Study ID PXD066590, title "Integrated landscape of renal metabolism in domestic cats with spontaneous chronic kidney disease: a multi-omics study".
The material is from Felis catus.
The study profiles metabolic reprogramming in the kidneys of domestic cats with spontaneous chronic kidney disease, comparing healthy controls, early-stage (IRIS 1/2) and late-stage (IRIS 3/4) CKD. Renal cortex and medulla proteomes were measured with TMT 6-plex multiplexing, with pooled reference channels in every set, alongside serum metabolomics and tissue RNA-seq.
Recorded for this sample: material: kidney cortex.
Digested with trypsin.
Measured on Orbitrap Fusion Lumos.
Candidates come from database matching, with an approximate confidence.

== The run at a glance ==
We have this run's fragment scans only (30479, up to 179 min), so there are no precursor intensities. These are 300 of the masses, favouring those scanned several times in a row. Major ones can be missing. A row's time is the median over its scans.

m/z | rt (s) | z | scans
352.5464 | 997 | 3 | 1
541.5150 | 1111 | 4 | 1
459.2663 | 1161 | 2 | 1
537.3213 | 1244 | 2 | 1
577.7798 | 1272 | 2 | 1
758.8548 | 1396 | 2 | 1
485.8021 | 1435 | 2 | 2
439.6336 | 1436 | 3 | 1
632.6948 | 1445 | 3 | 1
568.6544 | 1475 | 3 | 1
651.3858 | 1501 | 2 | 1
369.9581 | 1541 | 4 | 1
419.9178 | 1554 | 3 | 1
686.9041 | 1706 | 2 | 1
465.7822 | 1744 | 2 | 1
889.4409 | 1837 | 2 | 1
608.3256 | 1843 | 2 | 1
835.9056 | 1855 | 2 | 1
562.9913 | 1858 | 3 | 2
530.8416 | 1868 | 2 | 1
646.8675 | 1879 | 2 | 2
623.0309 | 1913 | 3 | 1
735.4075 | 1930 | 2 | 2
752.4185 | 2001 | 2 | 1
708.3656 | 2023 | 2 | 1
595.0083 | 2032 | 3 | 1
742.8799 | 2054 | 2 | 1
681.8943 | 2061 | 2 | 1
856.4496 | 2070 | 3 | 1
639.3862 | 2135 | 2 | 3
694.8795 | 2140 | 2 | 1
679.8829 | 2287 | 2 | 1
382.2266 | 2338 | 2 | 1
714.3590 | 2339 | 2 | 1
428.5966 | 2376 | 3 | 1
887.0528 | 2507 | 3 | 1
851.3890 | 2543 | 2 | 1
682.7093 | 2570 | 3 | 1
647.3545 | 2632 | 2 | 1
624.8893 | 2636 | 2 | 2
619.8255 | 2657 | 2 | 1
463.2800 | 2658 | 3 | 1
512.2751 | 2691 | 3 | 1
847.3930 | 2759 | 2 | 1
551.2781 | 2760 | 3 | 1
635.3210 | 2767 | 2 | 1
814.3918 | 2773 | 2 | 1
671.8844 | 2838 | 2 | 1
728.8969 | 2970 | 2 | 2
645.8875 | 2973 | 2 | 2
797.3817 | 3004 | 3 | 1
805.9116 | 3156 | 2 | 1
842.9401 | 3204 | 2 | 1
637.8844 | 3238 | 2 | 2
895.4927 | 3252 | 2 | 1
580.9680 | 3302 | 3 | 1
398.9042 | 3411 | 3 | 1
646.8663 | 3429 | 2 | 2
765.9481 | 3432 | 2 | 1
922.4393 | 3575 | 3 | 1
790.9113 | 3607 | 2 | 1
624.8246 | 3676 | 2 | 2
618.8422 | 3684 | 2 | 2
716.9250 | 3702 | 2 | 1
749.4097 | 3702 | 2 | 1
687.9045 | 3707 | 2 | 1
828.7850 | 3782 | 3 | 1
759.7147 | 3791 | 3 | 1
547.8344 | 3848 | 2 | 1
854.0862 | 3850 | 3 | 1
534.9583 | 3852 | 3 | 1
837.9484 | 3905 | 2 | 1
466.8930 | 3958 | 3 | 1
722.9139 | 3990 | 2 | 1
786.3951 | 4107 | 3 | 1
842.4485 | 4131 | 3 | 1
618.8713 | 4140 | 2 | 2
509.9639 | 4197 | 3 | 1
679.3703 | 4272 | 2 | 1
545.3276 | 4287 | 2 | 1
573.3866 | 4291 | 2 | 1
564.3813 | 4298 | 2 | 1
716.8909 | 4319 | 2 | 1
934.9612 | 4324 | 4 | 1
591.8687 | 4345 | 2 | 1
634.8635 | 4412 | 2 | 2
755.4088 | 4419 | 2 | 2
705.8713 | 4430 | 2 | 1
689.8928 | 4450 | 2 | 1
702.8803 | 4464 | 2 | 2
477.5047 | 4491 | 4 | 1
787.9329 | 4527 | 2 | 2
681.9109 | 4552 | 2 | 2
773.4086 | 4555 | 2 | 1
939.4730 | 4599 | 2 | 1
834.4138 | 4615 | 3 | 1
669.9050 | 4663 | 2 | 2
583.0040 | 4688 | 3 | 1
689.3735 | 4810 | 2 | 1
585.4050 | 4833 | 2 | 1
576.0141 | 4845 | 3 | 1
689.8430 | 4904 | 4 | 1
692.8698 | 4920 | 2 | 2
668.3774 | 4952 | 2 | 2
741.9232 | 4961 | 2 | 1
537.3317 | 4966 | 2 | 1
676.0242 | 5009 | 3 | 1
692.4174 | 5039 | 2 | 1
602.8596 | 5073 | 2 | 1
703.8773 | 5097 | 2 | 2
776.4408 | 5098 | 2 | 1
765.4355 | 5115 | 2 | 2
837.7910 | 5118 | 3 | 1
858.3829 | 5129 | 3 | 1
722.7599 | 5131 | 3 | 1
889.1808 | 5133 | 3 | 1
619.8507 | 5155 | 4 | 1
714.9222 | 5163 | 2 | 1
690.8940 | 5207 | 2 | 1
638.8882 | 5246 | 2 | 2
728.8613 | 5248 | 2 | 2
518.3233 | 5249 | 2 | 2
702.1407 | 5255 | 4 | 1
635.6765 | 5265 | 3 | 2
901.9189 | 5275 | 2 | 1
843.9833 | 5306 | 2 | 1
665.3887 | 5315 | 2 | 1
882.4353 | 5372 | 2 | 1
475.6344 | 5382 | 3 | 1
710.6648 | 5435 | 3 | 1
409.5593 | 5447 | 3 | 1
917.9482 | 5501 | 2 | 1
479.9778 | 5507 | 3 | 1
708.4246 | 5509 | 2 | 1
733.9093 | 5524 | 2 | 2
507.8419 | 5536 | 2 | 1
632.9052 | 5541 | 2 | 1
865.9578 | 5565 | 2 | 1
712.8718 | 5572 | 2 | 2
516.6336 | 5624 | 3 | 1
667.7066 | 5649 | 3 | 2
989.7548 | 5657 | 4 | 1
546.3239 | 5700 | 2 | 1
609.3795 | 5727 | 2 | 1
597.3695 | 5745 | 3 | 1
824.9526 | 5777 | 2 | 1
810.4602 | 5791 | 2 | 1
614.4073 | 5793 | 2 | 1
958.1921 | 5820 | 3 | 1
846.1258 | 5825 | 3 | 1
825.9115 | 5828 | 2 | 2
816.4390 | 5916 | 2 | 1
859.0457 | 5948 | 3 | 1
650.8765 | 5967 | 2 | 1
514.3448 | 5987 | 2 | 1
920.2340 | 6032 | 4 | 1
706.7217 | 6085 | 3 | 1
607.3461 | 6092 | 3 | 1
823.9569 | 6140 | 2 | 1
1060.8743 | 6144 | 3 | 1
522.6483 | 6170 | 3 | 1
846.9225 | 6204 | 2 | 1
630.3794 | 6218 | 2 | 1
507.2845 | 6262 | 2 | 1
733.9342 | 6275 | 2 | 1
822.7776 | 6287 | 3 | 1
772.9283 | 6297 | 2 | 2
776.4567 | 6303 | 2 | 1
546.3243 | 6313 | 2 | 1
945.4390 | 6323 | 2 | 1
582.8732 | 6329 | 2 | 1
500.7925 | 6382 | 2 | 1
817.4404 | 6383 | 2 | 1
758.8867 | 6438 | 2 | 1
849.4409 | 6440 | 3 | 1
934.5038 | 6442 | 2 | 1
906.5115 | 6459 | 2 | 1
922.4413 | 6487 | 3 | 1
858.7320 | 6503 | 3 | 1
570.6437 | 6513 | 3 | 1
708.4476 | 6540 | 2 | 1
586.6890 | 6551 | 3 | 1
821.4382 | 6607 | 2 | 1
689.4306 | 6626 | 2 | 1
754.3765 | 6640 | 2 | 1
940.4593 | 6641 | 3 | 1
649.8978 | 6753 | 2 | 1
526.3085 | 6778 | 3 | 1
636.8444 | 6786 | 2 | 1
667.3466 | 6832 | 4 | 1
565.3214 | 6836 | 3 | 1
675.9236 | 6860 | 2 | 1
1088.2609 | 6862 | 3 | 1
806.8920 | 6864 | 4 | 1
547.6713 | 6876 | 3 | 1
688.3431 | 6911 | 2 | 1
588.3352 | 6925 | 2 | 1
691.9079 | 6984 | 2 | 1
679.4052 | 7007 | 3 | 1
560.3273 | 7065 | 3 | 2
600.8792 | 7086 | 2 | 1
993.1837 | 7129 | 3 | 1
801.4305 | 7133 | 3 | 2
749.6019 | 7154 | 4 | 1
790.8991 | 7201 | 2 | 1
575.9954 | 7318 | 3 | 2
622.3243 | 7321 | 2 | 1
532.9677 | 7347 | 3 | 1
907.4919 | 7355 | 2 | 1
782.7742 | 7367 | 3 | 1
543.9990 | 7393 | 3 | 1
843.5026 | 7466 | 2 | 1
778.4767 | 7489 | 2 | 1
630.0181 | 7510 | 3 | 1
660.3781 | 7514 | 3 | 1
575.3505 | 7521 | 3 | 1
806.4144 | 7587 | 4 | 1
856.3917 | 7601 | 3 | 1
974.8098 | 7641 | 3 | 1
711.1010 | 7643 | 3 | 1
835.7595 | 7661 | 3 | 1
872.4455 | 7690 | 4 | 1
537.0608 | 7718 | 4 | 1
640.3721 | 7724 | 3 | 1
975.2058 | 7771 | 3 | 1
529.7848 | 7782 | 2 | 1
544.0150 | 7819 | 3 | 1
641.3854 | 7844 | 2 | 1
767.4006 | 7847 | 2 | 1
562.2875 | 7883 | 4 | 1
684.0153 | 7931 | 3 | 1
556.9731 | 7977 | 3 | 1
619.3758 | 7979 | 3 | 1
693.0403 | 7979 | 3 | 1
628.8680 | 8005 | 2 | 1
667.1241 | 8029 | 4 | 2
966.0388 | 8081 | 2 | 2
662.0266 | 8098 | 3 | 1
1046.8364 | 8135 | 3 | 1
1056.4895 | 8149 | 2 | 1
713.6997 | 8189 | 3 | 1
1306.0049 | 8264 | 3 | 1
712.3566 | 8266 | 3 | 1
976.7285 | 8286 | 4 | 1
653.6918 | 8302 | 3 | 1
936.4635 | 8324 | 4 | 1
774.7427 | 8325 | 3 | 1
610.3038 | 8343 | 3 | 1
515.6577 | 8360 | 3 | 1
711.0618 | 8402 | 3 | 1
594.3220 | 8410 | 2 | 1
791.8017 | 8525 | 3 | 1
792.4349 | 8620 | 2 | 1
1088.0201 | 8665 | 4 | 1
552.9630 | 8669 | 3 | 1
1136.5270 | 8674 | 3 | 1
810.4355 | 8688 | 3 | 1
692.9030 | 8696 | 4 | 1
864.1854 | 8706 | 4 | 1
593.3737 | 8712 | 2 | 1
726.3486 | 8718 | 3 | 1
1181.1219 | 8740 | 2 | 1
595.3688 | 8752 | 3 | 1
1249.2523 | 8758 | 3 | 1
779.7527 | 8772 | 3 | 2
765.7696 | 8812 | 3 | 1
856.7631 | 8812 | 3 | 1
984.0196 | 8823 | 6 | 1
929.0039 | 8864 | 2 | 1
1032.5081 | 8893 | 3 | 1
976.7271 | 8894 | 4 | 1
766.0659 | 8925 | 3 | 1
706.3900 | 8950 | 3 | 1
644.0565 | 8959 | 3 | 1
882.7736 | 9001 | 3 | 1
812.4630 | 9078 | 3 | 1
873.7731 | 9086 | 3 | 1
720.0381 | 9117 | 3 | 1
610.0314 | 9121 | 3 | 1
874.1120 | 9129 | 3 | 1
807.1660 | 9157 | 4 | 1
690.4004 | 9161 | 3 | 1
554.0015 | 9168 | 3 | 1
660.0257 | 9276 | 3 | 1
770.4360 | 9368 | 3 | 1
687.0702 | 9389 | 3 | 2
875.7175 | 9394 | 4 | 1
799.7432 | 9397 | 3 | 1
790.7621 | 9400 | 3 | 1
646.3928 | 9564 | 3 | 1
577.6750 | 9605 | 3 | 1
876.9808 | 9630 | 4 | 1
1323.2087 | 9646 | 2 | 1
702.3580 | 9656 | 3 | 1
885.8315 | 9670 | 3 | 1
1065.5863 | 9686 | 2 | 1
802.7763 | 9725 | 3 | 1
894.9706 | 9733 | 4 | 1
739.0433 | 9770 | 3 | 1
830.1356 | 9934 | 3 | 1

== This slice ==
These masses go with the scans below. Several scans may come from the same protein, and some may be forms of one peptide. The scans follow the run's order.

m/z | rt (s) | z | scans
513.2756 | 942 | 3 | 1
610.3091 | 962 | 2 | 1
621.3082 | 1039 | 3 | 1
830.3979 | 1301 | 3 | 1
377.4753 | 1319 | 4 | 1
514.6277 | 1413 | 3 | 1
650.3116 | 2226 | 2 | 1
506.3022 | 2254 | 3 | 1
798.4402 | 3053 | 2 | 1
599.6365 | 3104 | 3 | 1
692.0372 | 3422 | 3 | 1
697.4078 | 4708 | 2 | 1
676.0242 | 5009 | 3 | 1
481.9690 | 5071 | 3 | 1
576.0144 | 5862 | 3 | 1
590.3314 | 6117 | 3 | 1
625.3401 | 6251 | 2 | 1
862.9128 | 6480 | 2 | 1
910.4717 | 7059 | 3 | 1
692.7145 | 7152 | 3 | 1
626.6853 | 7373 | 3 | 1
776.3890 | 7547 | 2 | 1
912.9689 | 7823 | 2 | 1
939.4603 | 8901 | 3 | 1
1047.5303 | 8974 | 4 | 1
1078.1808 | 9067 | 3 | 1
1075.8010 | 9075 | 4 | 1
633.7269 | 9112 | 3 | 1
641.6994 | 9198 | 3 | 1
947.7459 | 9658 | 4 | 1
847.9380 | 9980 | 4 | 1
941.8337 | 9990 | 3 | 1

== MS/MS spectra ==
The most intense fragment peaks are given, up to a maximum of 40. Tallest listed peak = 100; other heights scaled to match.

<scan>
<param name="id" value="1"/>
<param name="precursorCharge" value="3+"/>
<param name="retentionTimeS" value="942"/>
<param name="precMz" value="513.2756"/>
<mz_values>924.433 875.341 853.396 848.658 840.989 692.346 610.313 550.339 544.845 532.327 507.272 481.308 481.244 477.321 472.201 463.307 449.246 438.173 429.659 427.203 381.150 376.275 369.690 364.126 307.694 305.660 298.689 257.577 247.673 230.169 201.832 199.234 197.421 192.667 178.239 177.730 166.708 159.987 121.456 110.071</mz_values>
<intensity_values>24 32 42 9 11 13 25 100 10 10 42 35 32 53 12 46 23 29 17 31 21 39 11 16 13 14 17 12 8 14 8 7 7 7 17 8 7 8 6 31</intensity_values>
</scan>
Possible sequences:
1. [+229.1629]-HGADQDAHTK[+229.1629] (prob. 0.99)
Source protein: Ankyrin 2 (ANK2, A0ABI7YAW4)
Annotation:
376.275,y1
477.321,y2
307.694,y3++
610.313,b4
305.660,b4++
369.690,b5++
853.396,b6
427.203,b6++
924.433,b7
298.689,y3-H2O++
507.272,p-H2O+++
110.071,imm(H)
230.169,intact tag

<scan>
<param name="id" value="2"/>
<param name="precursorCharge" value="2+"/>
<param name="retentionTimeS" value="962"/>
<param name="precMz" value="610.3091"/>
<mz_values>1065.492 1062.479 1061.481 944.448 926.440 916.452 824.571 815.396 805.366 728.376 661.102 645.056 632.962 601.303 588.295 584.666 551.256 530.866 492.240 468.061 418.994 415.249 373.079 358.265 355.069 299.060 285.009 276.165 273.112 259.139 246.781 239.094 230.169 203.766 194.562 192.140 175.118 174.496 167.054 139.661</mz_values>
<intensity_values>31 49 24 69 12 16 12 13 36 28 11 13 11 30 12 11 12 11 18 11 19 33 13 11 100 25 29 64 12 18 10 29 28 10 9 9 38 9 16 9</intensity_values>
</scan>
Possible sequences:
1. [+229.1629]-GQPSESETR (prob. 0.99)
Source protein: ES1 protein homolog, mitochondrial (A0ABI7YWJ1)
Annotation:
175.118,y1
276.165,y2
492.240,y4
805.366,y7
415.249,b2
728.376,b5
944.448,b7
259.139,y2-NH3
926.440,b7-H2O
916.452,a7
601.303,p-H2O++
230.169,intact tag

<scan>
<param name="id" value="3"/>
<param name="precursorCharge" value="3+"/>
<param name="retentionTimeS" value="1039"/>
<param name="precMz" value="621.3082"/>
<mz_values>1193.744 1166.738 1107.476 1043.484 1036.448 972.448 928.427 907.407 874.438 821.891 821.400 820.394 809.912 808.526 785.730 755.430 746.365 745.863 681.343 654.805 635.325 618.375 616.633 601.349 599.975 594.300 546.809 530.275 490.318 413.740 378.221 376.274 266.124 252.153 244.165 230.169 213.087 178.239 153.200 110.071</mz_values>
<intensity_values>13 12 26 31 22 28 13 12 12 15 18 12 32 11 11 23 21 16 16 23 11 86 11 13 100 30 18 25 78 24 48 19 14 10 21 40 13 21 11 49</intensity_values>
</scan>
Possible sequences:
1. [+229.1629]-GQDM[+15.9949]ETEAHQNK[+229.1629] (prob. 0.99)
Source protein: GOLD domain-containing protein (TMED2, A0ABI7ZN30)
Annotation:
376.274,y1
490.318,y2
618.375,y3
755.430,y4
378.221,y4++
413.740,y5++
530.275,b3
907.407,b6
1036.448,b7
1107.476,b8
601.349,y3-NH3
972.448,b7-CH4SO
1043.484,b8-CH4SO
599.975,p-CH4SO+++
266.124,int(HQ)
110.071,imm(H)
230.169,intact tag

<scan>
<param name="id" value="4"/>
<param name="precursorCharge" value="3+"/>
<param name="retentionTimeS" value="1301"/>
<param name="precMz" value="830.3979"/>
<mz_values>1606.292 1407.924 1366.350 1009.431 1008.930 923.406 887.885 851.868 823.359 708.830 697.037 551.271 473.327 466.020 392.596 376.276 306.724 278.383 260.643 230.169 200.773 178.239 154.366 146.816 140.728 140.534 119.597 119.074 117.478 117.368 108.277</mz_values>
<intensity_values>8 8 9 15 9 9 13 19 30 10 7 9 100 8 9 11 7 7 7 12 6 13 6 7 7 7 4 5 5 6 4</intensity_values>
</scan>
Possible sequences:
1. [+229.1629]-AREEEEQGEEGGDGAAGDPK[+229.1629] (prob. 0.90)
Source protein: Casein kinase substrate phosphoprotein PP28 domain-containing protein (PDAP1, A0ABI7WC42)
Annotation:
376.276,y1
473.327,y2
551.271,b7++
708.830,b10++
823.359,b13++
851.868,b14++
1008.930,b18++
230.169,intact tag
1009.431,b18++ M+1

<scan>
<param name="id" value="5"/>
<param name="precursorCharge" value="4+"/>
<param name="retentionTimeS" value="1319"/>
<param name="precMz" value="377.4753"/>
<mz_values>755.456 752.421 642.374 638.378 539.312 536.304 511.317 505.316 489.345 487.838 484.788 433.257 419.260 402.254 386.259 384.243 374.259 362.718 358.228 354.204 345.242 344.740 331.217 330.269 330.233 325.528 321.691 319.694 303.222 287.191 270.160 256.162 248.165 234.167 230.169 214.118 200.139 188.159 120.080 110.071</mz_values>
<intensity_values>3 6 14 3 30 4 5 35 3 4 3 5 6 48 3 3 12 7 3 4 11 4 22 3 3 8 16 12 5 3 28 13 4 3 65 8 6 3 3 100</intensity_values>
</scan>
Possible sequences:
1. [+229.1629]-TAHVNIHK[+229.1629]E (prob. 0.99)
Source protein: EF-hand domain-containing protein (S100A12, A0ABI7X1Z7)
Annotation:
505.316,y2
642.374,y3
321.691,y3++
755.456,y4
484.788,y6++
331.217,b1
402.254,b2
539.312,b3
270.160,b3++
638.378,b4
319.694,b4++
752.421,b5
433.257,b6++
384.243,b2-H2O
303.222,a1
374.259,a2
511.317,a3
214.118,int(VN)
110.071,imm(H)
230.169,intact tag

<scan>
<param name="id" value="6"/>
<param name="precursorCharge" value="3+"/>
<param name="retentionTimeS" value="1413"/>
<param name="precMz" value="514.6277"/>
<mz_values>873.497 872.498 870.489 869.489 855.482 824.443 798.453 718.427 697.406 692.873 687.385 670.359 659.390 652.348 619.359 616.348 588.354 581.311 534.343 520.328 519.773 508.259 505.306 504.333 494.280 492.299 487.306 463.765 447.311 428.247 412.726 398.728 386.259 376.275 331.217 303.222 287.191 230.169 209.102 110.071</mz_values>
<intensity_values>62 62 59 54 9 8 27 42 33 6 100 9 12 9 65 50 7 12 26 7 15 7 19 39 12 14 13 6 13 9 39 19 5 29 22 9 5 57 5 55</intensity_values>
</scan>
Possible sequences:
1. [+229.1629]-GVTEAHVDQK[+229.1629] (prob. 0.99)
Source protein: ES1 protein homolog, mitochondrial (A0ABI7YWJ1)
Annotation:
376.275,y1
504.333,y2
619.359,y3
718.427,y4
855.482,y5
428.247,y5++
463.765,y6++
287.191,b1
386.259,b2
487.306,b3
616.348,b4
687.385,b5
824.443,b6
412.726,b6++
519.773,b8++
588.354,a4
659.390,a5
209.102,int(AH)
110.071,imm(H)
230.169,intact tag

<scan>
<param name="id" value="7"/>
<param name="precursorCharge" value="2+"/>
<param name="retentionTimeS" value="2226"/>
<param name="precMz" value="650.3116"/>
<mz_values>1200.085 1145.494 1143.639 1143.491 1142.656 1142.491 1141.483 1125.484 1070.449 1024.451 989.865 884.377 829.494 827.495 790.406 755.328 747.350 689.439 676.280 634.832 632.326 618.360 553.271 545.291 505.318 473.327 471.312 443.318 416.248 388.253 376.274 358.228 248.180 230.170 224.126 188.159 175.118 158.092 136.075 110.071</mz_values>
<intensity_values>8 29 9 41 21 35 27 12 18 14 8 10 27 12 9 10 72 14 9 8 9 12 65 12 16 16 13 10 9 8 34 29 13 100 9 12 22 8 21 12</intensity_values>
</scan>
Possible sequences:
1. [+229.1629]-WESDYNTR (prob. 0.99)
Source protein: lysozyme (A9NJ73)
Annotation:
175.118,y1
553.271,y4
755.328,y6
884.377,y7
416.248,b1
545.291,b2
632.326,b3
747.350,b4
1024.451,b6
158.092,y1-NH3
388.253,a1
136.075,imm(Y)
230.170,intact tag

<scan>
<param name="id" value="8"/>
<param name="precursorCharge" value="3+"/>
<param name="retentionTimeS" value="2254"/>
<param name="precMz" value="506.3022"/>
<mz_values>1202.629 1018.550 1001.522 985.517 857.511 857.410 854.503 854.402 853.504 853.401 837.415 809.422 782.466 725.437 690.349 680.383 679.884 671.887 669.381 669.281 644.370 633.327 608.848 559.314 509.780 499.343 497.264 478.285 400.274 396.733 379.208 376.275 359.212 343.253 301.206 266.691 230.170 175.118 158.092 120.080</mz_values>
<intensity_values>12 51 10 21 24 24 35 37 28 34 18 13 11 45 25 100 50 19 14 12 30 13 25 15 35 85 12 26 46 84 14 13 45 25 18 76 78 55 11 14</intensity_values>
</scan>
Possible sequences:
1. [+229.1629]-AVVPEMEK[+229.1629]R (prob. 0.99)
Source protein: Dehydrogenase/reductase SDR family member 4 (LOC101098145, A0ABI7ZW35)
Annotation:
175.118,y1
266.691,y2++
396.733,y4++
1018.550,y6
509.780,y6++
559.314,y7++
608.848,y8++
301.206,b1
400.274,b2
499.343,b3
725.437,b5
985.517,b7
671.887,b8++
158.092,y1-NH3
1001.522,y6-NH3
230.170,intact tag

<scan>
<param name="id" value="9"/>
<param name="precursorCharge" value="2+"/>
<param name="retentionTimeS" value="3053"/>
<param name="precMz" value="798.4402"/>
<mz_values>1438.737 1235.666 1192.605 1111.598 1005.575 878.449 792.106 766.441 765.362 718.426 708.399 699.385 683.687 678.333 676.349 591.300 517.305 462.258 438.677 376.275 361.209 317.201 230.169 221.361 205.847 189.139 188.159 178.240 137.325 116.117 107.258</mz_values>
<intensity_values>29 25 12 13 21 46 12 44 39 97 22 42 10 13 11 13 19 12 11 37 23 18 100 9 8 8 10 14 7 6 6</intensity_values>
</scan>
Possible sequences:
1. [+229.1629]-MTESSLPSASK[+229.1629] (prob. 0.99)
Source protein: Myosin heavy chain 11 (MYH11, A0ABI7XPR3)
Annotation:
376.275,y1
718.426,y5
1005.575,y8
1235.666,y10
361.209,b1
462.258,b2
591.300,b3
678.333,b4
765.362,b5
878.449,b6
230.169,intact tag

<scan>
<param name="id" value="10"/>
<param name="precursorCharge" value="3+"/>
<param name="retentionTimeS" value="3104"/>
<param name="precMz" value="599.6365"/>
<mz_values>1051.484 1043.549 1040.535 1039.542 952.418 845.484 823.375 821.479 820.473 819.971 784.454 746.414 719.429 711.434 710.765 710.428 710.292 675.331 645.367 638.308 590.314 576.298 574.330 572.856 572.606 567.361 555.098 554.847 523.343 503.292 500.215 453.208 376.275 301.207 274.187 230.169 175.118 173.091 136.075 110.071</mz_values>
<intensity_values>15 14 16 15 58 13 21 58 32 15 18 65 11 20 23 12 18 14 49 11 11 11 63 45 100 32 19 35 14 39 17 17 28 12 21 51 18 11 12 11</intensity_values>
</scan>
Possible sequences:
1. LDSHPC[+57.0215]LEVTAASLQR (prob. 0.99)
Source protein: Peptidase M1 leukotriene A4 hydrolase/aminopeptidase C-terminal domain-containing protein (RNPEP, A0ABI7YND1)
Annotation:
175.118,y1
503.292,y4
574.330,y5
645.367,y6
746.414,y7
845.484,y8
453.208,b4
710.292,b6
823.375,b7
952.418,b8
1051.484,b9
500.215,int(PC[+57.0215]LE)
110.071,imm(H)

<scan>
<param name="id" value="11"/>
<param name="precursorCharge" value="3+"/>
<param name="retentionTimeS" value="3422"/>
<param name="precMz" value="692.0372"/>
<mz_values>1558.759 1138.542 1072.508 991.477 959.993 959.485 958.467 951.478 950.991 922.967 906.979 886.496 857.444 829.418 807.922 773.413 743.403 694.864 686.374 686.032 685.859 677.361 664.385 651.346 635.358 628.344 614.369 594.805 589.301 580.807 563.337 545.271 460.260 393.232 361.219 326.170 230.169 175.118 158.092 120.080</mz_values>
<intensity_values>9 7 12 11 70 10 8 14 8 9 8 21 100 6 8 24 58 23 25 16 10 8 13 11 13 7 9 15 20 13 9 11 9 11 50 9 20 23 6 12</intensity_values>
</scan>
Possible sequences:
1. [+229.1629]-TEETRENVISPLDVSR (prob. 0.99)
Source protein: LDL receptor related protein associated protein 1 (LRPAP1, A0ABI7ZB08)
Annotation:
175.118,y1
361.219,y3
773.413,y7
886.496,y8
807.922,y14++
460.260,b2
589.301,b3
545.271,b7++
594.805,b8++
651.346,b9++
694.864,b10++
857.444,b13++
906.979,b14++
158.092,y1-NH3
829.418,b5-NH3
958.467,b6-NH3
1072.508,b7-NH3
685.859,b10-H2O++
686.032,p-H2O+++
326.170,int(PLD)
230.169,intact tag

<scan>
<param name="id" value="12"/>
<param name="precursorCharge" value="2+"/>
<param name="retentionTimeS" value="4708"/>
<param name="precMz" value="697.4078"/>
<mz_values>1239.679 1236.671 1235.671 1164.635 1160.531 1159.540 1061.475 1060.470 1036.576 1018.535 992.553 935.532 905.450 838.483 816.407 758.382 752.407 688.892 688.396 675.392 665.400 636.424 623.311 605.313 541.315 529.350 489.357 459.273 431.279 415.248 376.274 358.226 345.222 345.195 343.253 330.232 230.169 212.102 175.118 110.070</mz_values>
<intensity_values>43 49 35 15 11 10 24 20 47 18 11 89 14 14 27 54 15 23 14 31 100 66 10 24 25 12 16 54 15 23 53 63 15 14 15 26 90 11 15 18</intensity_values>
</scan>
Possible sequences:
1. [+229.1629]-QTPSDFLK[+229.1629] (prob. 0.99)
Source protein: Sm domain-containing protein (LSM6, A0ABI7YRH7)
Annotation:
376.274,y1
489.357,y2
636.424,y3
838.483,y5
935.532,y6
1036.576,y7
358.226,b1
459.273,b2
758.382,b5
905.450,b6
1018.535,b7
330.232,a1
431.279,a2
688.396,p-H2O++
688.892,p-NH3++
230.169,intact tag
Likely interfering peptide: [+229.1629]-IM[+15.9949]DPNIVGNEHYDVAR, 3+, precursor 696.68. Ions: y1 175.118, y3 345.222, b3 605.313, y5 623.311, b5 816.407, y9 1060.470, y10 1159.540

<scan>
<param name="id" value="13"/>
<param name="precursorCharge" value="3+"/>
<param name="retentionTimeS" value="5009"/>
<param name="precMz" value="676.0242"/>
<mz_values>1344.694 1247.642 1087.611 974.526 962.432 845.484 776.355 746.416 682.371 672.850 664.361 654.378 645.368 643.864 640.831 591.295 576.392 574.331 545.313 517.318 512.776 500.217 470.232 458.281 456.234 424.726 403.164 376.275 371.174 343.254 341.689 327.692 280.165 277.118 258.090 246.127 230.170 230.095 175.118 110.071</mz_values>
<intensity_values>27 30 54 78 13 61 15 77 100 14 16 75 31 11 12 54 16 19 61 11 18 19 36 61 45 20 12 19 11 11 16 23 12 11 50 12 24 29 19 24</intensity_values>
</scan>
Against scan 10, the neutral mass is about 229.16 Da heavier. Shared peaks include that scan's y1, y5, y6, y7 and y8. Moved by the same mass: that scan's b4 to 682.371.
Possible sequences:
1. [+229.1629]-LDSHPC[+57.0215]LEVTAASLQR (prob. 0.99)
Source protein: Peptidase M1 leukotriene A4 hydrolase/aminopeptidase C-terminal domain-containing protein (RNPEP, A0ABI7YND1)
Annotation:
175.118,y1
574.331,y5
645.368,y6
746.416,y7
845.484,y8
974.526,y9
1087.611,y10
1247.642,y11
1344.694,y12
672.850,y12++
343.254,b1
458.281,b2
545.313,b3
682.371,b4
341.689,b4++
470.232,b6++
591.295,b8++
640.831,b9++
664.361,b4-H2O
517.318,a3
654.378,a4
230.095,int(PC[+57.0215]-CO)
258.090,int(PC[+57.0215])
371.174,int(PC[+57.0215]L)
403.164,int(C[+57.0215]LE)
500.217,int(PC[+57.0215]LE)
110.071,imm(H)
230.170,intact tag

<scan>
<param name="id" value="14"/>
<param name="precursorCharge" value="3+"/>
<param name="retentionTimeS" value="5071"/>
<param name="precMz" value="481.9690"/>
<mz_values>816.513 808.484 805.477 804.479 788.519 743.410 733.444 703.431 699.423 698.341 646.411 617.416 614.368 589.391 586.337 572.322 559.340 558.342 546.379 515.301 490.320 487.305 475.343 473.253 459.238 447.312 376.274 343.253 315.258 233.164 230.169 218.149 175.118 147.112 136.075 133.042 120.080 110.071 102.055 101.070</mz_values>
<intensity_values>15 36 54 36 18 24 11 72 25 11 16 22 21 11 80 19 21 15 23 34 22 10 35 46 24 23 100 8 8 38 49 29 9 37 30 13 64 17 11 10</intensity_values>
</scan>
Possible sequences:
1. [+229.1629]-DQLIQAAVK[+229.1629] (prob. 0.99)
Source protein: ATP synthase mitochondrial F1 complex assembly factor 2 (ATPAF2, A0ABI8ADU1)
Annotation:
376.274,y1
475.343,y2
546.379,y3
617.416,y4
473.253,b2
586.337,b3
699.423,b4
558.342,a3
101.070,imm(Q)
230.169,intact tag

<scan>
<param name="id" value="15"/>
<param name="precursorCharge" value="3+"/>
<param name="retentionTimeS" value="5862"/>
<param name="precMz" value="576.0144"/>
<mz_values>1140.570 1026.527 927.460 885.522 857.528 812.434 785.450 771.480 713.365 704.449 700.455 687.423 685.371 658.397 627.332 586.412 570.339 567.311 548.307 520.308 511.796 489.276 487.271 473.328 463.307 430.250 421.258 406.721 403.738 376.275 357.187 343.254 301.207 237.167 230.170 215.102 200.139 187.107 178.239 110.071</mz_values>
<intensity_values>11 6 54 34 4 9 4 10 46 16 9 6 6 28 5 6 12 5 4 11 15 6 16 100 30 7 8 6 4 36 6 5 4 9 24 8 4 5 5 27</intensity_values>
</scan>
Possible sequences:
1. [+229.1629]-LLSDLNHQISK[+229.1629] (prob. 0.99)
Source protein: thioredoxin-dependent peroxiredoxin (PRDX4, A0ABI7W0Z5)
Annotation:
376.275,y1
463.307,y2
704.449,y4
421.258,y5++
343.254,b1
658.397,b4
771.480,b5
885.522,b6
511.796,b7++
687.423,y4-NH3
627.332,y9-NH3++
567.311,b8-NH3++
857.528,a6
570.339,p-NH3+++
110.071,imm(H)
230.170,intact tag

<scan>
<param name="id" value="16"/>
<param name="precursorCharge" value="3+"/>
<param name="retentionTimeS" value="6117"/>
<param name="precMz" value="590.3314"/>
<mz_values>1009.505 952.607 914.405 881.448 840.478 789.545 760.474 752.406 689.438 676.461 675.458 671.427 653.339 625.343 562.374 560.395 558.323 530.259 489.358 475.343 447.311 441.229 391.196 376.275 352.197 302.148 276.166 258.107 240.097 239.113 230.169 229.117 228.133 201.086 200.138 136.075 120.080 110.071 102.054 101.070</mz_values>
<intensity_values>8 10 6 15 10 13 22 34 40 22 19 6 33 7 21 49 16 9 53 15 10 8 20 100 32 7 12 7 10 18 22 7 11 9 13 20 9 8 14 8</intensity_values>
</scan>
Possible sequences: no peptide assigned

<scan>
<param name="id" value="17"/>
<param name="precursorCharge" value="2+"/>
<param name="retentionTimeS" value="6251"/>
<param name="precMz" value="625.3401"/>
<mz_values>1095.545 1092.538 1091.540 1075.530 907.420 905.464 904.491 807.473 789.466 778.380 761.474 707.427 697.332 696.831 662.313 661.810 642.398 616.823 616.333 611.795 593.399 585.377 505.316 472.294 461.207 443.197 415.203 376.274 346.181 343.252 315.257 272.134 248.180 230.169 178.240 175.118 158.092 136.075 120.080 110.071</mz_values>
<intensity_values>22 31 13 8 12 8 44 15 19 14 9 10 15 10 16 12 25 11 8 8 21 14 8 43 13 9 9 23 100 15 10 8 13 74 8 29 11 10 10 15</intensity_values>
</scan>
Possible sequences:
1. [+229.1629]-LEIGFN[+0.9840]GNR (prob. 0.99)
Source protein: Transmembrane 9 superfamily member (TM9SF3, A0ABI7WYQ7)
Annotation:
175.118,y1
346.181,y3
461.207,y4
778.380,y7
907.420,y8
343.252,b1
472.294,b2
585.377,b3
642.398,b4
789.466,b5
904.491,b6
158.092,y1-NH3
272.134,y2-NH3
443.197,y4-H2O
315.257,a1
761.474,a5
616.333,p-H2O++
616.823,p-NH3++
120.080,imm(F)
230.169,intact tag

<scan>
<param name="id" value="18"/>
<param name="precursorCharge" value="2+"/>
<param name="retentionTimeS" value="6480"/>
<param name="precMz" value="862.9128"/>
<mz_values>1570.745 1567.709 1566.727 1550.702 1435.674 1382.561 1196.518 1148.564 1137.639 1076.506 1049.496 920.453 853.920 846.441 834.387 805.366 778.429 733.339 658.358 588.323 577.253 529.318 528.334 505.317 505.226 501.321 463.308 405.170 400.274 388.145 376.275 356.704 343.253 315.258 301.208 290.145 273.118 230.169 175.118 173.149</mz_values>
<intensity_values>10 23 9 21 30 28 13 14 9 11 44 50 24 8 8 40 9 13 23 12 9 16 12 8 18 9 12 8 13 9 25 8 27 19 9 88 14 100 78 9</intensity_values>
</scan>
Possible sequences:
1. [+229.1629]-LGEEFDEVTADDR (prob. 0.99)
Source protein: Cytosolic fatty-acid binding proteins domain-containing protein (FABP4, A0ABI7W7X0)
Annotation:
175.118,y1
290.145,y2
405.170,y3
577.253,y5
805.366,y7
1382.561,y12
343.253,b1
400.274,b2
529.318,b3
658.358,b4
920.453,b6
1049.496,b7
1148.564,b8
1435.674,b11
1550.702,b12
273.118,y2-NH3
388.145,y3-NH3
315.258,a1
501.321,a3
230.169,intact tag

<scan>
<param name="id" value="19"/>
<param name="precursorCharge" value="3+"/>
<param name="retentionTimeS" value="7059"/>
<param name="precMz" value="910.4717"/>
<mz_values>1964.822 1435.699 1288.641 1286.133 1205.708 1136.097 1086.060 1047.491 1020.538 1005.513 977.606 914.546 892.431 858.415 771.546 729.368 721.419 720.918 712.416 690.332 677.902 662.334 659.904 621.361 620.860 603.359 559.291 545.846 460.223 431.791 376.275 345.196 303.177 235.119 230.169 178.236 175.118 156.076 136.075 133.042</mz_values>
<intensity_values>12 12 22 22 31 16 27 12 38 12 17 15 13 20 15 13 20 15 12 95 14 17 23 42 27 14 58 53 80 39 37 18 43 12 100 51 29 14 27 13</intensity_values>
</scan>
Possible sequences:
1. [+229.1629]-DDVMPATYC[+57.0215]EIDLDK[+229.1629]EK[+229.1629] (prob. 0.99)
Source protein: Transmembrane 9 superfamily member (TM9SF3, A0ABI7WYQ7)
Annotation:
376.275,y1
431.791,y3++
977.606,y4
545.846,y5++
1205.708,y6
603.359,y6++
659.904,y7++
1020.538,y13++
1086.060,y14++
345.196,b1
460.223,b2
559.291,b3
690.332,b4
858.415,b6
662.334,a4
133.042,imm(C(cam))
136.075,imm(Y)
230.169,intact tag

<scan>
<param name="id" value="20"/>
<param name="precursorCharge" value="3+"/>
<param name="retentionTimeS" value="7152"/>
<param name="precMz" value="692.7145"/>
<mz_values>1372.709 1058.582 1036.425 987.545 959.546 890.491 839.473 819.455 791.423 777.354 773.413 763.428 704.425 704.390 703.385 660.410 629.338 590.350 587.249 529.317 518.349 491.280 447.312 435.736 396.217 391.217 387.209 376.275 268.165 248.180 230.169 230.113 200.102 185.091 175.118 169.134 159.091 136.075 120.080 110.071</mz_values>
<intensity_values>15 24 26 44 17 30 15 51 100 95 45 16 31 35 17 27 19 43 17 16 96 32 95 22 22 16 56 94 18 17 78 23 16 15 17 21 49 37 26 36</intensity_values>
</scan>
Possible sequences:
1. [+229.1629]-NFVNSPVAQADWAAK[+229.1629] (prob. 0.99)
Source protein: Myosin heavy chain 11 (MYH11, A0ABI7XPR3)
Annotation:
376.275,y1
447.312,y2
518.349,y3
704.425,y4
819.455,y5
890.491,y6
491.280,b2
590.350,b3
704.390,b4
791.423,b5
987.545,b7
1058.582,b8
1372.709,b11
773.413,b5-H2O
763.428,a5
959.546,a7
185.091,int(SP)
200.102,int(AQ)
268.165,int(PVA)
120.080,imm(F)
159.091,imm(W)
230.169,intact tag

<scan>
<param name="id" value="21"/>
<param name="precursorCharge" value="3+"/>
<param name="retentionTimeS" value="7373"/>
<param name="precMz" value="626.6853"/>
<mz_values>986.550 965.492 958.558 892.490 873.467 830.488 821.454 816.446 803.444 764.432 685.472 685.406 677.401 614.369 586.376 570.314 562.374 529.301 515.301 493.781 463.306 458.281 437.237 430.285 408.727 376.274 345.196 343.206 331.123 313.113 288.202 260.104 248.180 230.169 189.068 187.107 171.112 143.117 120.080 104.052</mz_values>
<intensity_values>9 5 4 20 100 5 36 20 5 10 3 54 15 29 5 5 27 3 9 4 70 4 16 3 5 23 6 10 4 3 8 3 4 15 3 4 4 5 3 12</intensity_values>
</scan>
Possible sequences:
1. [+229.1629]-DIGVAMGIAGSDVSK[+229.1629] (prob. 0.99)
Source protein: Sodium/potassium-transporting ATPase subunit alpha (ATP1A1, A0ABI8A2Q4)
Annotation:
376.274,y1
463.306,y2
562.374,y3
677.401,y4
764.432,y5
821.454,y6
892.490,y7
345.196,b1
458.281,b2
515.301,b3
614.369,b4
685.406,b5
816.446,b6
873.467,b7
986.550,b8
803.444,y6-H2O
430.285,a2
586.376,a4
958.558,a8
143.117,int(IG-CO)
171.112,int(IG)
187.107,int(VS)
189.068,int(MG)
260.104,int(AMG)
331.123,int(AGSD)
104.052,imm(M)
230.169,intact tag

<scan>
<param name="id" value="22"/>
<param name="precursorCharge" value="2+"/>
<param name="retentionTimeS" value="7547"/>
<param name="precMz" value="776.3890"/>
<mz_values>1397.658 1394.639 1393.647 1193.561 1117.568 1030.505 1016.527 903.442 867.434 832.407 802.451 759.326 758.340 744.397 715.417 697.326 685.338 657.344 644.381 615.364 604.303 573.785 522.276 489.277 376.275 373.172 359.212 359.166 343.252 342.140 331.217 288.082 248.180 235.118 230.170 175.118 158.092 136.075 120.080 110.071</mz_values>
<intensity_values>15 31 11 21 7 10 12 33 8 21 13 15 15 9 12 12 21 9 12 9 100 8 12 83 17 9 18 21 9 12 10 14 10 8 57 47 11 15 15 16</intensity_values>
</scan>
Possible sequences:
1. [+229.1629]-EYYFAITMER (prob. 0.99)
Source protein: Succinate--CoA ligase [ADP-forming] subunit beta, mitochondrial (SUCLA2, A0ABI7ZC75)
Annotation:
175.118,y1
867.434,y7
1030.505,y8
1193.561,y9
359.212,b1
522.276,b2
685.338,b3
832.407,b4
903.442,b5
1016.527,b6
1117.568,b7
158.092,y1-NH3
331.217,a1
657.344,a3
120.080,imm(F)
136.075,imm(Y)
230.170,intact tag

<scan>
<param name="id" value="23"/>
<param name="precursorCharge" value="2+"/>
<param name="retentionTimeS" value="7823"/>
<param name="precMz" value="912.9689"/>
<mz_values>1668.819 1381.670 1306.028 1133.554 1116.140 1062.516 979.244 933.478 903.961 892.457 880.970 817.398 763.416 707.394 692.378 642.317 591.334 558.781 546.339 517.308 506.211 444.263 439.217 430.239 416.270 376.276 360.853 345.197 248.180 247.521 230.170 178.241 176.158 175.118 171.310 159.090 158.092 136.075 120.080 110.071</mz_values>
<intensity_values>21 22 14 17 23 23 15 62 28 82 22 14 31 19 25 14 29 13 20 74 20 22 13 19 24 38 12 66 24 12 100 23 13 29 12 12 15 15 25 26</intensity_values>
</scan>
Possible sequences:
1. [+229.1629]-DVFTAEPGFDATLGR (prob. 0.99)
Source protein: Nucleoporin 210 (NUP210, A0ABI7XEN2)
Annotation:
175.118,y1
517.308,y5
933.478,y9
1062.516,y10
1133.554,y11
1381.670,y13
345.197,b1
444.263,b2
591.334,b3
692.378,b4
763.416,b5
892.457,b6
158.092,y1-NH3
416.270,a2
903.961,p-H2O++
120.080,imm(F)
230.170,intact tag

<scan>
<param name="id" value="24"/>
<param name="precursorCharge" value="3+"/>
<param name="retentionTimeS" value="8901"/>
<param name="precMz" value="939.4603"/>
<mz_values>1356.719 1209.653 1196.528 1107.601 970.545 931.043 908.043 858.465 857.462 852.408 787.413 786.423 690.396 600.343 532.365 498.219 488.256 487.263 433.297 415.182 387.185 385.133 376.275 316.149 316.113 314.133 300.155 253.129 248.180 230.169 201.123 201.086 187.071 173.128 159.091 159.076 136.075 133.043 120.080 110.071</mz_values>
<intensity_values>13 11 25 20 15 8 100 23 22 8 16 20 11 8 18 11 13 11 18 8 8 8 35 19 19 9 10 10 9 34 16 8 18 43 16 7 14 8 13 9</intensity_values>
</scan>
Possible sequences:
1. SIDAEVVAC[+57.0215]SVDSQFTHLAWINTPR (prob. 0.90)
Source protein: thioredoxin-dependent peroxiredoxin (PRDX4, A0ABI7W0Z5)
Annotation:
487.263,y4
600.343,y5
786.423,y6
857.462,y7
970.545,y8
1107.601,y9
201.123,b2
316.149,b3
387.185,b4
498.219,b5-H2O
173.128,a2
300.155,int(IDA)
316.113,int(DAE)
415.182,int(DAEV)
110.071,imm(H)
120.080,imm(F)
133.043,imm(C(cam))
159.091,imm(W)
858.465,y7 M+1

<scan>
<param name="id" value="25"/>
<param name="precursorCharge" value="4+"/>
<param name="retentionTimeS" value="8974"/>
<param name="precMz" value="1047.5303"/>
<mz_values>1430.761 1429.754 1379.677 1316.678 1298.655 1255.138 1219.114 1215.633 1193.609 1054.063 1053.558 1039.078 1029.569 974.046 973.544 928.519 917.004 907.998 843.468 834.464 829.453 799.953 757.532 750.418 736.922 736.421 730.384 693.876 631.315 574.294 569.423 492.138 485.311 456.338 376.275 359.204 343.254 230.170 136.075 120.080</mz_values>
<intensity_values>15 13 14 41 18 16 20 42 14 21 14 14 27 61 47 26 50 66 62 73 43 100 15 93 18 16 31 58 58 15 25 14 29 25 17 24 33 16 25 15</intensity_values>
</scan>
Possible sequences:
1. [+229.1629]-IGK[+229.1629]PDEC[+57.0215]AGIVSFLC[+57.0215]SEDASYITGETVVVGGGTPSR (prob. 0.99)
Source protein: a variant or close relative of Dehydrogenase/reductase SDR family member 4 (LOC101098145, A0ABI7ZW35)
Annotation:
359.204,y3
574.294,y6
631.315,y7
730.384,y8
829.453,y9
928.519,y10
1029.569,y11
1215.633,y13
1316.678,y14
1429.754,y15
343.254,b1
757.532,b3
485.311,b5++
693.876,b9++
750.418,b10++
799.953,b11++
843.468,b12++
917.004,b13++
973.544,b14++
1053.558,b15++
1219.114,b18++
1379.677,b21++
834.464,b12-H2O++
907.998,b13-H2O++
492.138,int(C[+57.0215]SED)
120.080,imm(F)
136.075,imm(Y)
230.170,intact tag
974.046,b14++ M+1
1054.063,b15++ M+1
1430.761,y15 M+1

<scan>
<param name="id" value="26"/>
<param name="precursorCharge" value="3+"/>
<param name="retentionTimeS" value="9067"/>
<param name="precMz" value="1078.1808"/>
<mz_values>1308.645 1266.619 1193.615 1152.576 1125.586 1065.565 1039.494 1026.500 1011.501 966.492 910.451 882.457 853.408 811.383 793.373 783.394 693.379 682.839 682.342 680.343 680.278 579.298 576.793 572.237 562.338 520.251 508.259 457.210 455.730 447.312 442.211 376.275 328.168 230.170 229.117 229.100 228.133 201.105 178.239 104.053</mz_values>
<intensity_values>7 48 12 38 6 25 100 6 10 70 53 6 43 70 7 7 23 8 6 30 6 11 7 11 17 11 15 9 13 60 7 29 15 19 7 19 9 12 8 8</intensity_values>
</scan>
Possible sequences:
1. [+229.1629]-YDATMVEINPMVEDSDGAVLC[+57.0215]MDAK[+229.1629] (prob. 0.99)
Source protein: Succinate--CoA ligase [ADP-forming] subunit beta, mitochondrial (SUCLA2, A0ABI7ZC75)
Annotation:
376.275,y1
447.312,y2
562.338,y3
693.379,y4
853.408,y5
966.492,y6
1065.565,y7
1193.615,y9
1308.645,y10
508.259,b2
579.298,b3
680.343,b4
811.383,b5
910.451,b6
1039.494,b7
1152.576,b8
1266.619,b9
793.373,b5-H2O
783.394,a5
882.457,a6
1011.501,a7
201.105,int(PM-CO)
228.133,int(IN)
229.100,int(PM)
229.117,int(VE)
328.168,int(PMV)
442.211,int(NPMV)
457.210,int(PMVE)
572.237,int(PMVED)
104.053,imm(M)
230.170,intact tag

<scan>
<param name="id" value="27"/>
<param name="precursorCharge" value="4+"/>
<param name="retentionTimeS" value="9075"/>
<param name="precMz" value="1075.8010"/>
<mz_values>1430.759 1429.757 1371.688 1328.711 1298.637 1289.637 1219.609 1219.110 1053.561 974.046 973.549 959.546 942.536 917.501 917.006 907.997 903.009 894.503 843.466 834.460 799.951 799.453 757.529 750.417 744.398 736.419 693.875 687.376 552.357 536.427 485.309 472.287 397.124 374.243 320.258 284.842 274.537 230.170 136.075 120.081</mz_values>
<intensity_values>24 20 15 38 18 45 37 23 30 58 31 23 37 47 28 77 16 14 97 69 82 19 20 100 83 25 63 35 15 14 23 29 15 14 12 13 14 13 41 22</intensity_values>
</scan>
Relative to scan 25, this peptide measures about 113.08 Da heavier. Shared peaks include scan 25's b5++, b9++, b10++, b11++, b13++, b14++, b15++ and b18++. Moved by the same mass: that scan's y3 to 472.287 (y4 here), y6 to 687.376 (y7 here), y7 to 744.398 (y8 here), y8 to 843.466 (y9 here), y9 to 942.536 (y10 here).
Possible sequences:
1. [+229.1629]-IGK[+229.1629]PDEC[+57.0215]AGIVSFLC[+57.0215]SEDASYITGETVVVGGGTPSRL (prob. 0.90)
Source protein: a variant or close relative of Dehydrogenase/reductase SDR family member 4 (LOC101098145, A0ABI7ZW35)
Annotation:
472.287,y4
687.376,y7
744.398,y8
843.466,y9
942.536,y10
1328.711,y14
1429.757,y15
757.529,b3
485.309,b5++
693.875,b9++
750.417,b10++
799.951,b11++
917.006,b13++
973.549,b14++
1053.561,b15++
1219.110,b18++
834.460,b12-H2O++
907.997,b13-H2O++
1289.637,b20-NH3++
120.081,imm(F)
136.075,imm(Y)
230.170,intact tag
917.501,b13++ M+1
974.046,b14++ M+1
1219.609,b18++ M+1
1430.759,y15 M+1

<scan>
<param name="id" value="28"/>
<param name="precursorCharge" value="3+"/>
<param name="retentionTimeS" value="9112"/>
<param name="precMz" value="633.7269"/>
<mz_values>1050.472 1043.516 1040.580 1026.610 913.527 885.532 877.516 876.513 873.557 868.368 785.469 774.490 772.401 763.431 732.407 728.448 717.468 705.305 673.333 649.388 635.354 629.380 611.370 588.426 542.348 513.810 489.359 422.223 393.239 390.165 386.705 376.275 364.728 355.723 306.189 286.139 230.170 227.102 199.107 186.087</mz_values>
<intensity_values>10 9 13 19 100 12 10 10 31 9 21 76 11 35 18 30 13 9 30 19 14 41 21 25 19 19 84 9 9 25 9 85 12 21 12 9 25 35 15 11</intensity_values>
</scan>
Possible sequences:
1. [+229.1629]-ALQSVGQIVGEVLK[+229.1629] (prob. 0.99)
Source protein: AAA+ ATPase domain-containing protein (PSMC6, A0ABI7WRC7)
Annotation:
376.275,y1
489.359,y2
588.426,y3
717.468,y4
774.490,y5
873.557,y6
542.348,b3
629.380,b4
728.448,b5
785.469,b6
913.527,b7
1026.610,b8
611.370,b4-H2O
885.532,a7
186.087,int(GQ)
286.139,int(VGE)
230.170,intact tag

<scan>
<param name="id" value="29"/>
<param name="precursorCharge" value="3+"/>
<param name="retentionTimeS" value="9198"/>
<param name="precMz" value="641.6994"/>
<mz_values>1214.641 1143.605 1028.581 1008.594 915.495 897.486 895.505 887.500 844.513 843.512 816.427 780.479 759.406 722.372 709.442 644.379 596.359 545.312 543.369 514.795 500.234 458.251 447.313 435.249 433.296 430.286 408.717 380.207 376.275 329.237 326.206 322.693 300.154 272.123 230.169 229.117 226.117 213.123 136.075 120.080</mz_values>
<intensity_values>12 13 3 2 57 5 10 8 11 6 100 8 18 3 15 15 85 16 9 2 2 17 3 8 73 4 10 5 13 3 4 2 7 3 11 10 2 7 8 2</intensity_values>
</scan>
Possible sequences:
1. [+229.1629]-VTDVDGVLDALYGK[+229.1629] (prob. 0.99)
Source protein: PYD and CARD domain containing (PYCARD, A0ABI7YZT8)
Annotation:
376.275,y1
433.296,y2
596.359,y3
709.442,y4
780.479,y5
895.505,y6
1008.594,y7
329.237,b1
430.286,b2
545.312,b3
644.379,b4
759.406,b5
816.427,b6
915.495,b7
1028.581,b8
1143.605,b9
1214.641,b10
897.486,b7-H2O
887.500,a7
229.117,int(LD)
272.123,int(VDG)
300.154,int(LDA)
136.075,imm(Y)
230.169,intact tag

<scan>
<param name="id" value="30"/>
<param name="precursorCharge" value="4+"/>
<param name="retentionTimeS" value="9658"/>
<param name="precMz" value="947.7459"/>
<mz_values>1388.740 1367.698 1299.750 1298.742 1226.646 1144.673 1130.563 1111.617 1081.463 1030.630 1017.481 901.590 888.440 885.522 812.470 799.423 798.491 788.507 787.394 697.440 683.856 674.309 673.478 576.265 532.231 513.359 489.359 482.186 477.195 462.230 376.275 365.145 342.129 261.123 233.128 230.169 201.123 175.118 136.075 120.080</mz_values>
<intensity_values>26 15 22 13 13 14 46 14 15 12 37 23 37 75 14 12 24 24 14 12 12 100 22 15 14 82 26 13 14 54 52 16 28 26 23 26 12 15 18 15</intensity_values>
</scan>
Possible sequences: no confident match

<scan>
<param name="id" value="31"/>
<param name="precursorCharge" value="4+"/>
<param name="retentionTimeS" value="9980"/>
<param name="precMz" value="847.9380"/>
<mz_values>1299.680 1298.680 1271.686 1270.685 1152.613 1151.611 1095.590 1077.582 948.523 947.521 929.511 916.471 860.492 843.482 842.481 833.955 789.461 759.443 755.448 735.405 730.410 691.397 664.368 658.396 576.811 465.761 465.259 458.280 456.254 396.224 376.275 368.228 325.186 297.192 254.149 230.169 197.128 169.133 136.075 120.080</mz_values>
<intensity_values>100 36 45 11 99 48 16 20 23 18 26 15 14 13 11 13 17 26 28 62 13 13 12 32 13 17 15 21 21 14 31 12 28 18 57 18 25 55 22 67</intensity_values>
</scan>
Possible sequences:
1. [+229.1629]-GVLAC[+57.0215]LDGYMNIALEQTEEYVN[+0.9840]GQLK[+229.1629] with an M+1 precursor (prob. 0.45)
2. [+229.1629]-LSISTESQSSGTSVTPSSGSFPRGEQTSK[+229.1629] with an M+1 precursor (prob. 0.20)
Source protein: Sm domain-containing protein (LSM6, A0ABI7YRH7), if the peptide is right
Annotation for the leading candidate:
376.275,y1
789.461,y5
730.410,b5
843.482,b6
136.075,imm(Y)
230.169,intact tag

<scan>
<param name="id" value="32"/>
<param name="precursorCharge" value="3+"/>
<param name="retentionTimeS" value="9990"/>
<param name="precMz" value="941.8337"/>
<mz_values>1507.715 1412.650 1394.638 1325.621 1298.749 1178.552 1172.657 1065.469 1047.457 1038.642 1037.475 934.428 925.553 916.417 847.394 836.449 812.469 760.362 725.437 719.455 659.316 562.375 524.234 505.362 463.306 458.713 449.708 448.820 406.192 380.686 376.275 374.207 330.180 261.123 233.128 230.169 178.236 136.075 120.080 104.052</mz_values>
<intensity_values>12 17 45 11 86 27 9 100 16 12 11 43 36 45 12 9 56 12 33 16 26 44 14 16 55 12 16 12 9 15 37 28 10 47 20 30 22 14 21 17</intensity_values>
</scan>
Possible sequences:
1. [+229.1629]-QEGDTSSMIFSIPYIISYVSK[+229.1629] (prob. 0.99)
Source protein: Oxaloacetate tautomerase FAHD1, mitochondrial (FAHD1, A0ABI7WB50)
Annotation:
376.275,y1
463.306,y2
562.375,y3
725.437,y4
812.469,y5
925.553,y6
1038.642,y7
1298.749,y9
659.316,b4
760.362,b5
847.394,b6
934.428,b7
1065.469,b8
1178.552,b9
1325.621,b10
1412.650,b11
916.417,b7-H2O
1047.457,b8-H2O
1394.638,b11-H2O
1507.715,b12-H2O
1037.475,a8
233.128,int(PY-CO)
261.123,int(PY)
374.207,int(IPY)
104.052,imm(M)
120.080,imm(F)
136.075,imm(Y)
230.169,intact tag

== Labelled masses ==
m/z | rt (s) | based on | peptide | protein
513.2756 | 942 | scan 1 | [+229.1629]-HGADQDAHTK[+229.1629] | ANK2
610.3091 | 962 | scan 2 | [+229.1629]-GQPSESETR | ES1 protein homolog, mitochondrial (A0ABI7YWJ1)
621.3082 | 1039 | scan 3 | [+229.1629]-GQDM[+15.9949]ETEAHQNK[+229.1629] | TMED2
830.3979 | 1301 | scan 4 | [+229.1629]-AREEEEQGEEGGDGAAGDPK[+229.1629] | PDAP1
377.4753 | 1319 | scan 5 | [+229.1629]-TAHVNIHK[+229.1629]E | S100A12
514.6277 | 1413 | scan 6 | [+229.1629]-GVTEAHVDQK[+229.1629] | ES1 protein homolog, mitochondrial (A0ABI7YWJ1)
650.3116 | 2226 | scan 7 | [+229.1629]-WESDYNTR | lysozyme (A9NJ73)
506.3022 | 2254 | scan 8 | [+229.1629]-AVVPEMEK[+229.1629]R | Dehydrogenase/reductase SDR family member 4 (A0ABI7ZW35)
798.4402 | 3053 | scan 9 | [+229.1629]-MTESSLPSASK[+229.1629] | MYH11
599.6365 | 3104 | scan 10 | LDSHPC[+57.0215]LEVTAASLQR | RNPEP
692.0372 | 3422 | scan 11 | [+229.1629]-TEETRENVISPLDVSR | LRPAP1
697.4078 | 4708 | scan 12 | [+229.1629]-QTPSDFLK[+229.1629] | LSM6
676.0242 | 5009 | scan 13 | [+229.1629]-LDSHPC[+57.0215]LEVTAASLQR | RNPEP
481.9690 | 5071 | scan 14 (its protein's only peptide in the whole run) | [+229.1629]-DQLIQAAVK[+229.1629] | ATPAF2 (rests on one peptide)
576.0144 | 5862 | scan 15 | [+229.1629]-LLSDLNHQISK[+229.1629] | PRDX4
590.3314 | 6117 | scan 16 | unlabelled | -
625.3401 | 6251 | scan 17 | [+229.1629]-LEIGFN[+0.9840]GNR | TM9SF3
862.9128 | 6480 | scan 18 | [+229.1629]-LGEEFDEVTADDR | FABP4
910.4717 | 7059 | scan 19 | [+229.1629]-DDVMPATYC[+57.0215]EIDLDK[+229.1629]EK[+229.1629] | TM9SF3
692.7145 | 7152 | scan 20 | [+229.1629]-NFVNSPVAQADWAAK[+229.1629] | MYH11
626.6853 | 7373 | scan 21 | [+229.1629]-DIGVAMGIAGSDVSK[+229.1629] | ATP1A1
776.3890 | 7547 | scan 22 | [+229.1629]-EYYFAITMER | SUCLA2
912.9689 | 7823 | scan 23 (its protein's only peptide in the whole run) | [+229.1629]-DVFTAEPGFDATLGR | NUP210 (rests on one peptide)
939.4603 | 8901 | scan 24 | SIDAEVVAC[+57.0215]SVDSQFTHLAWINTPR | PRDX4
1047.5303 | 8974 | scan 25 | [+229.1629]-IGK[+229.1629]PDEC[+57.0215]AGIVSFLC[+57.0215]SEDASYITGETVVVGGGTPSR | a variant or close relative of Dehydrogenase/reductase SDR family member 4 (A0ABI7ZW35)
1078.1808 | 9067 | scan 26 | [+229.1629]-YDATMVEINPMVEDSDGAVLC[+57.0215]MDAK[+229.1629] | SUCLA2
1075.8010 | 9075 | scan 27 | [+229.1629]-IGK[+229.1629]PDEC[+57.0215]AGIVSFLC[+57.0215]SEDASYITGETVVVGGGTPSRL | a variant or close relative of Dehydrogenase/reductase SDR family member 4 (A0ABI7ZW35)
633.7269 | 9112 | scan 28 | [+229.1629]-ALQSVGQIVGEVLK[+229.1629] | PSMC6
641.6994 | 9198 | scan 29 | [+229.1629]-VTDVDGVLDALYGK[+229.1629] | PYCARD
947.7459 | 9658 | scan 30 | unlabelled | -
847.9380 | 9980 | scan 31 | [+229.1629]-GVLAC[+57.0215]LDGYMNIALEQTEEYVN[+0.9840]GQLK[+229.1629] with an M+1 precursor (only a guess) | LSM6, if the peptide is right
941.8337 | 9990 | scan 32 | [+229.1629]-QEGDTSSMIFSIPYIISYVSK[+229.1629] | FAHD1

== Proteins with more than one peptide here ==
- Scans 2 and 6: 2 peptides of ES1 protein homolog, mitochondrial (A0ABI7YWJ1). These scans cover residues 91-99 and 189-198 of its 233 residues.
- Scans 8, 25 and 27: 3 peptides of Dehydrogenase/reductase SDR family member 4 (LOC101098145, A0ABI7ZW35) or of its close relatives.
- Scans 9 and 20: 2 peptides of Myosin heavy chain 11 (MYH11, A0ABI7XPR3). These scans cover residues 19-33 and 634-644 of its 1972 residues.
- Scans 15 and 24: 2 peptides of thioredoxin-dependent peroxiredoxin (PRDX4, A0ABI7W0Z5). These scans cover residues 175-199 and 211-221 of its 306 residues.
- Scans 17 and 19: 2 peptides of Transmembrane 9 superfamily member (TM9SF3, A0ABI7WYQ7). These scans cover residues 72-88 and 133-141 of its 561 residues.
- Scans 22 and 26: 2 peptides of Succinate--CoA ligase [ADP-forming] subunit beta, mitochondrial (SUCLA2, A0ABI7ZC75). These scans cover residues 170-179 and 254-278 of its 467 residues.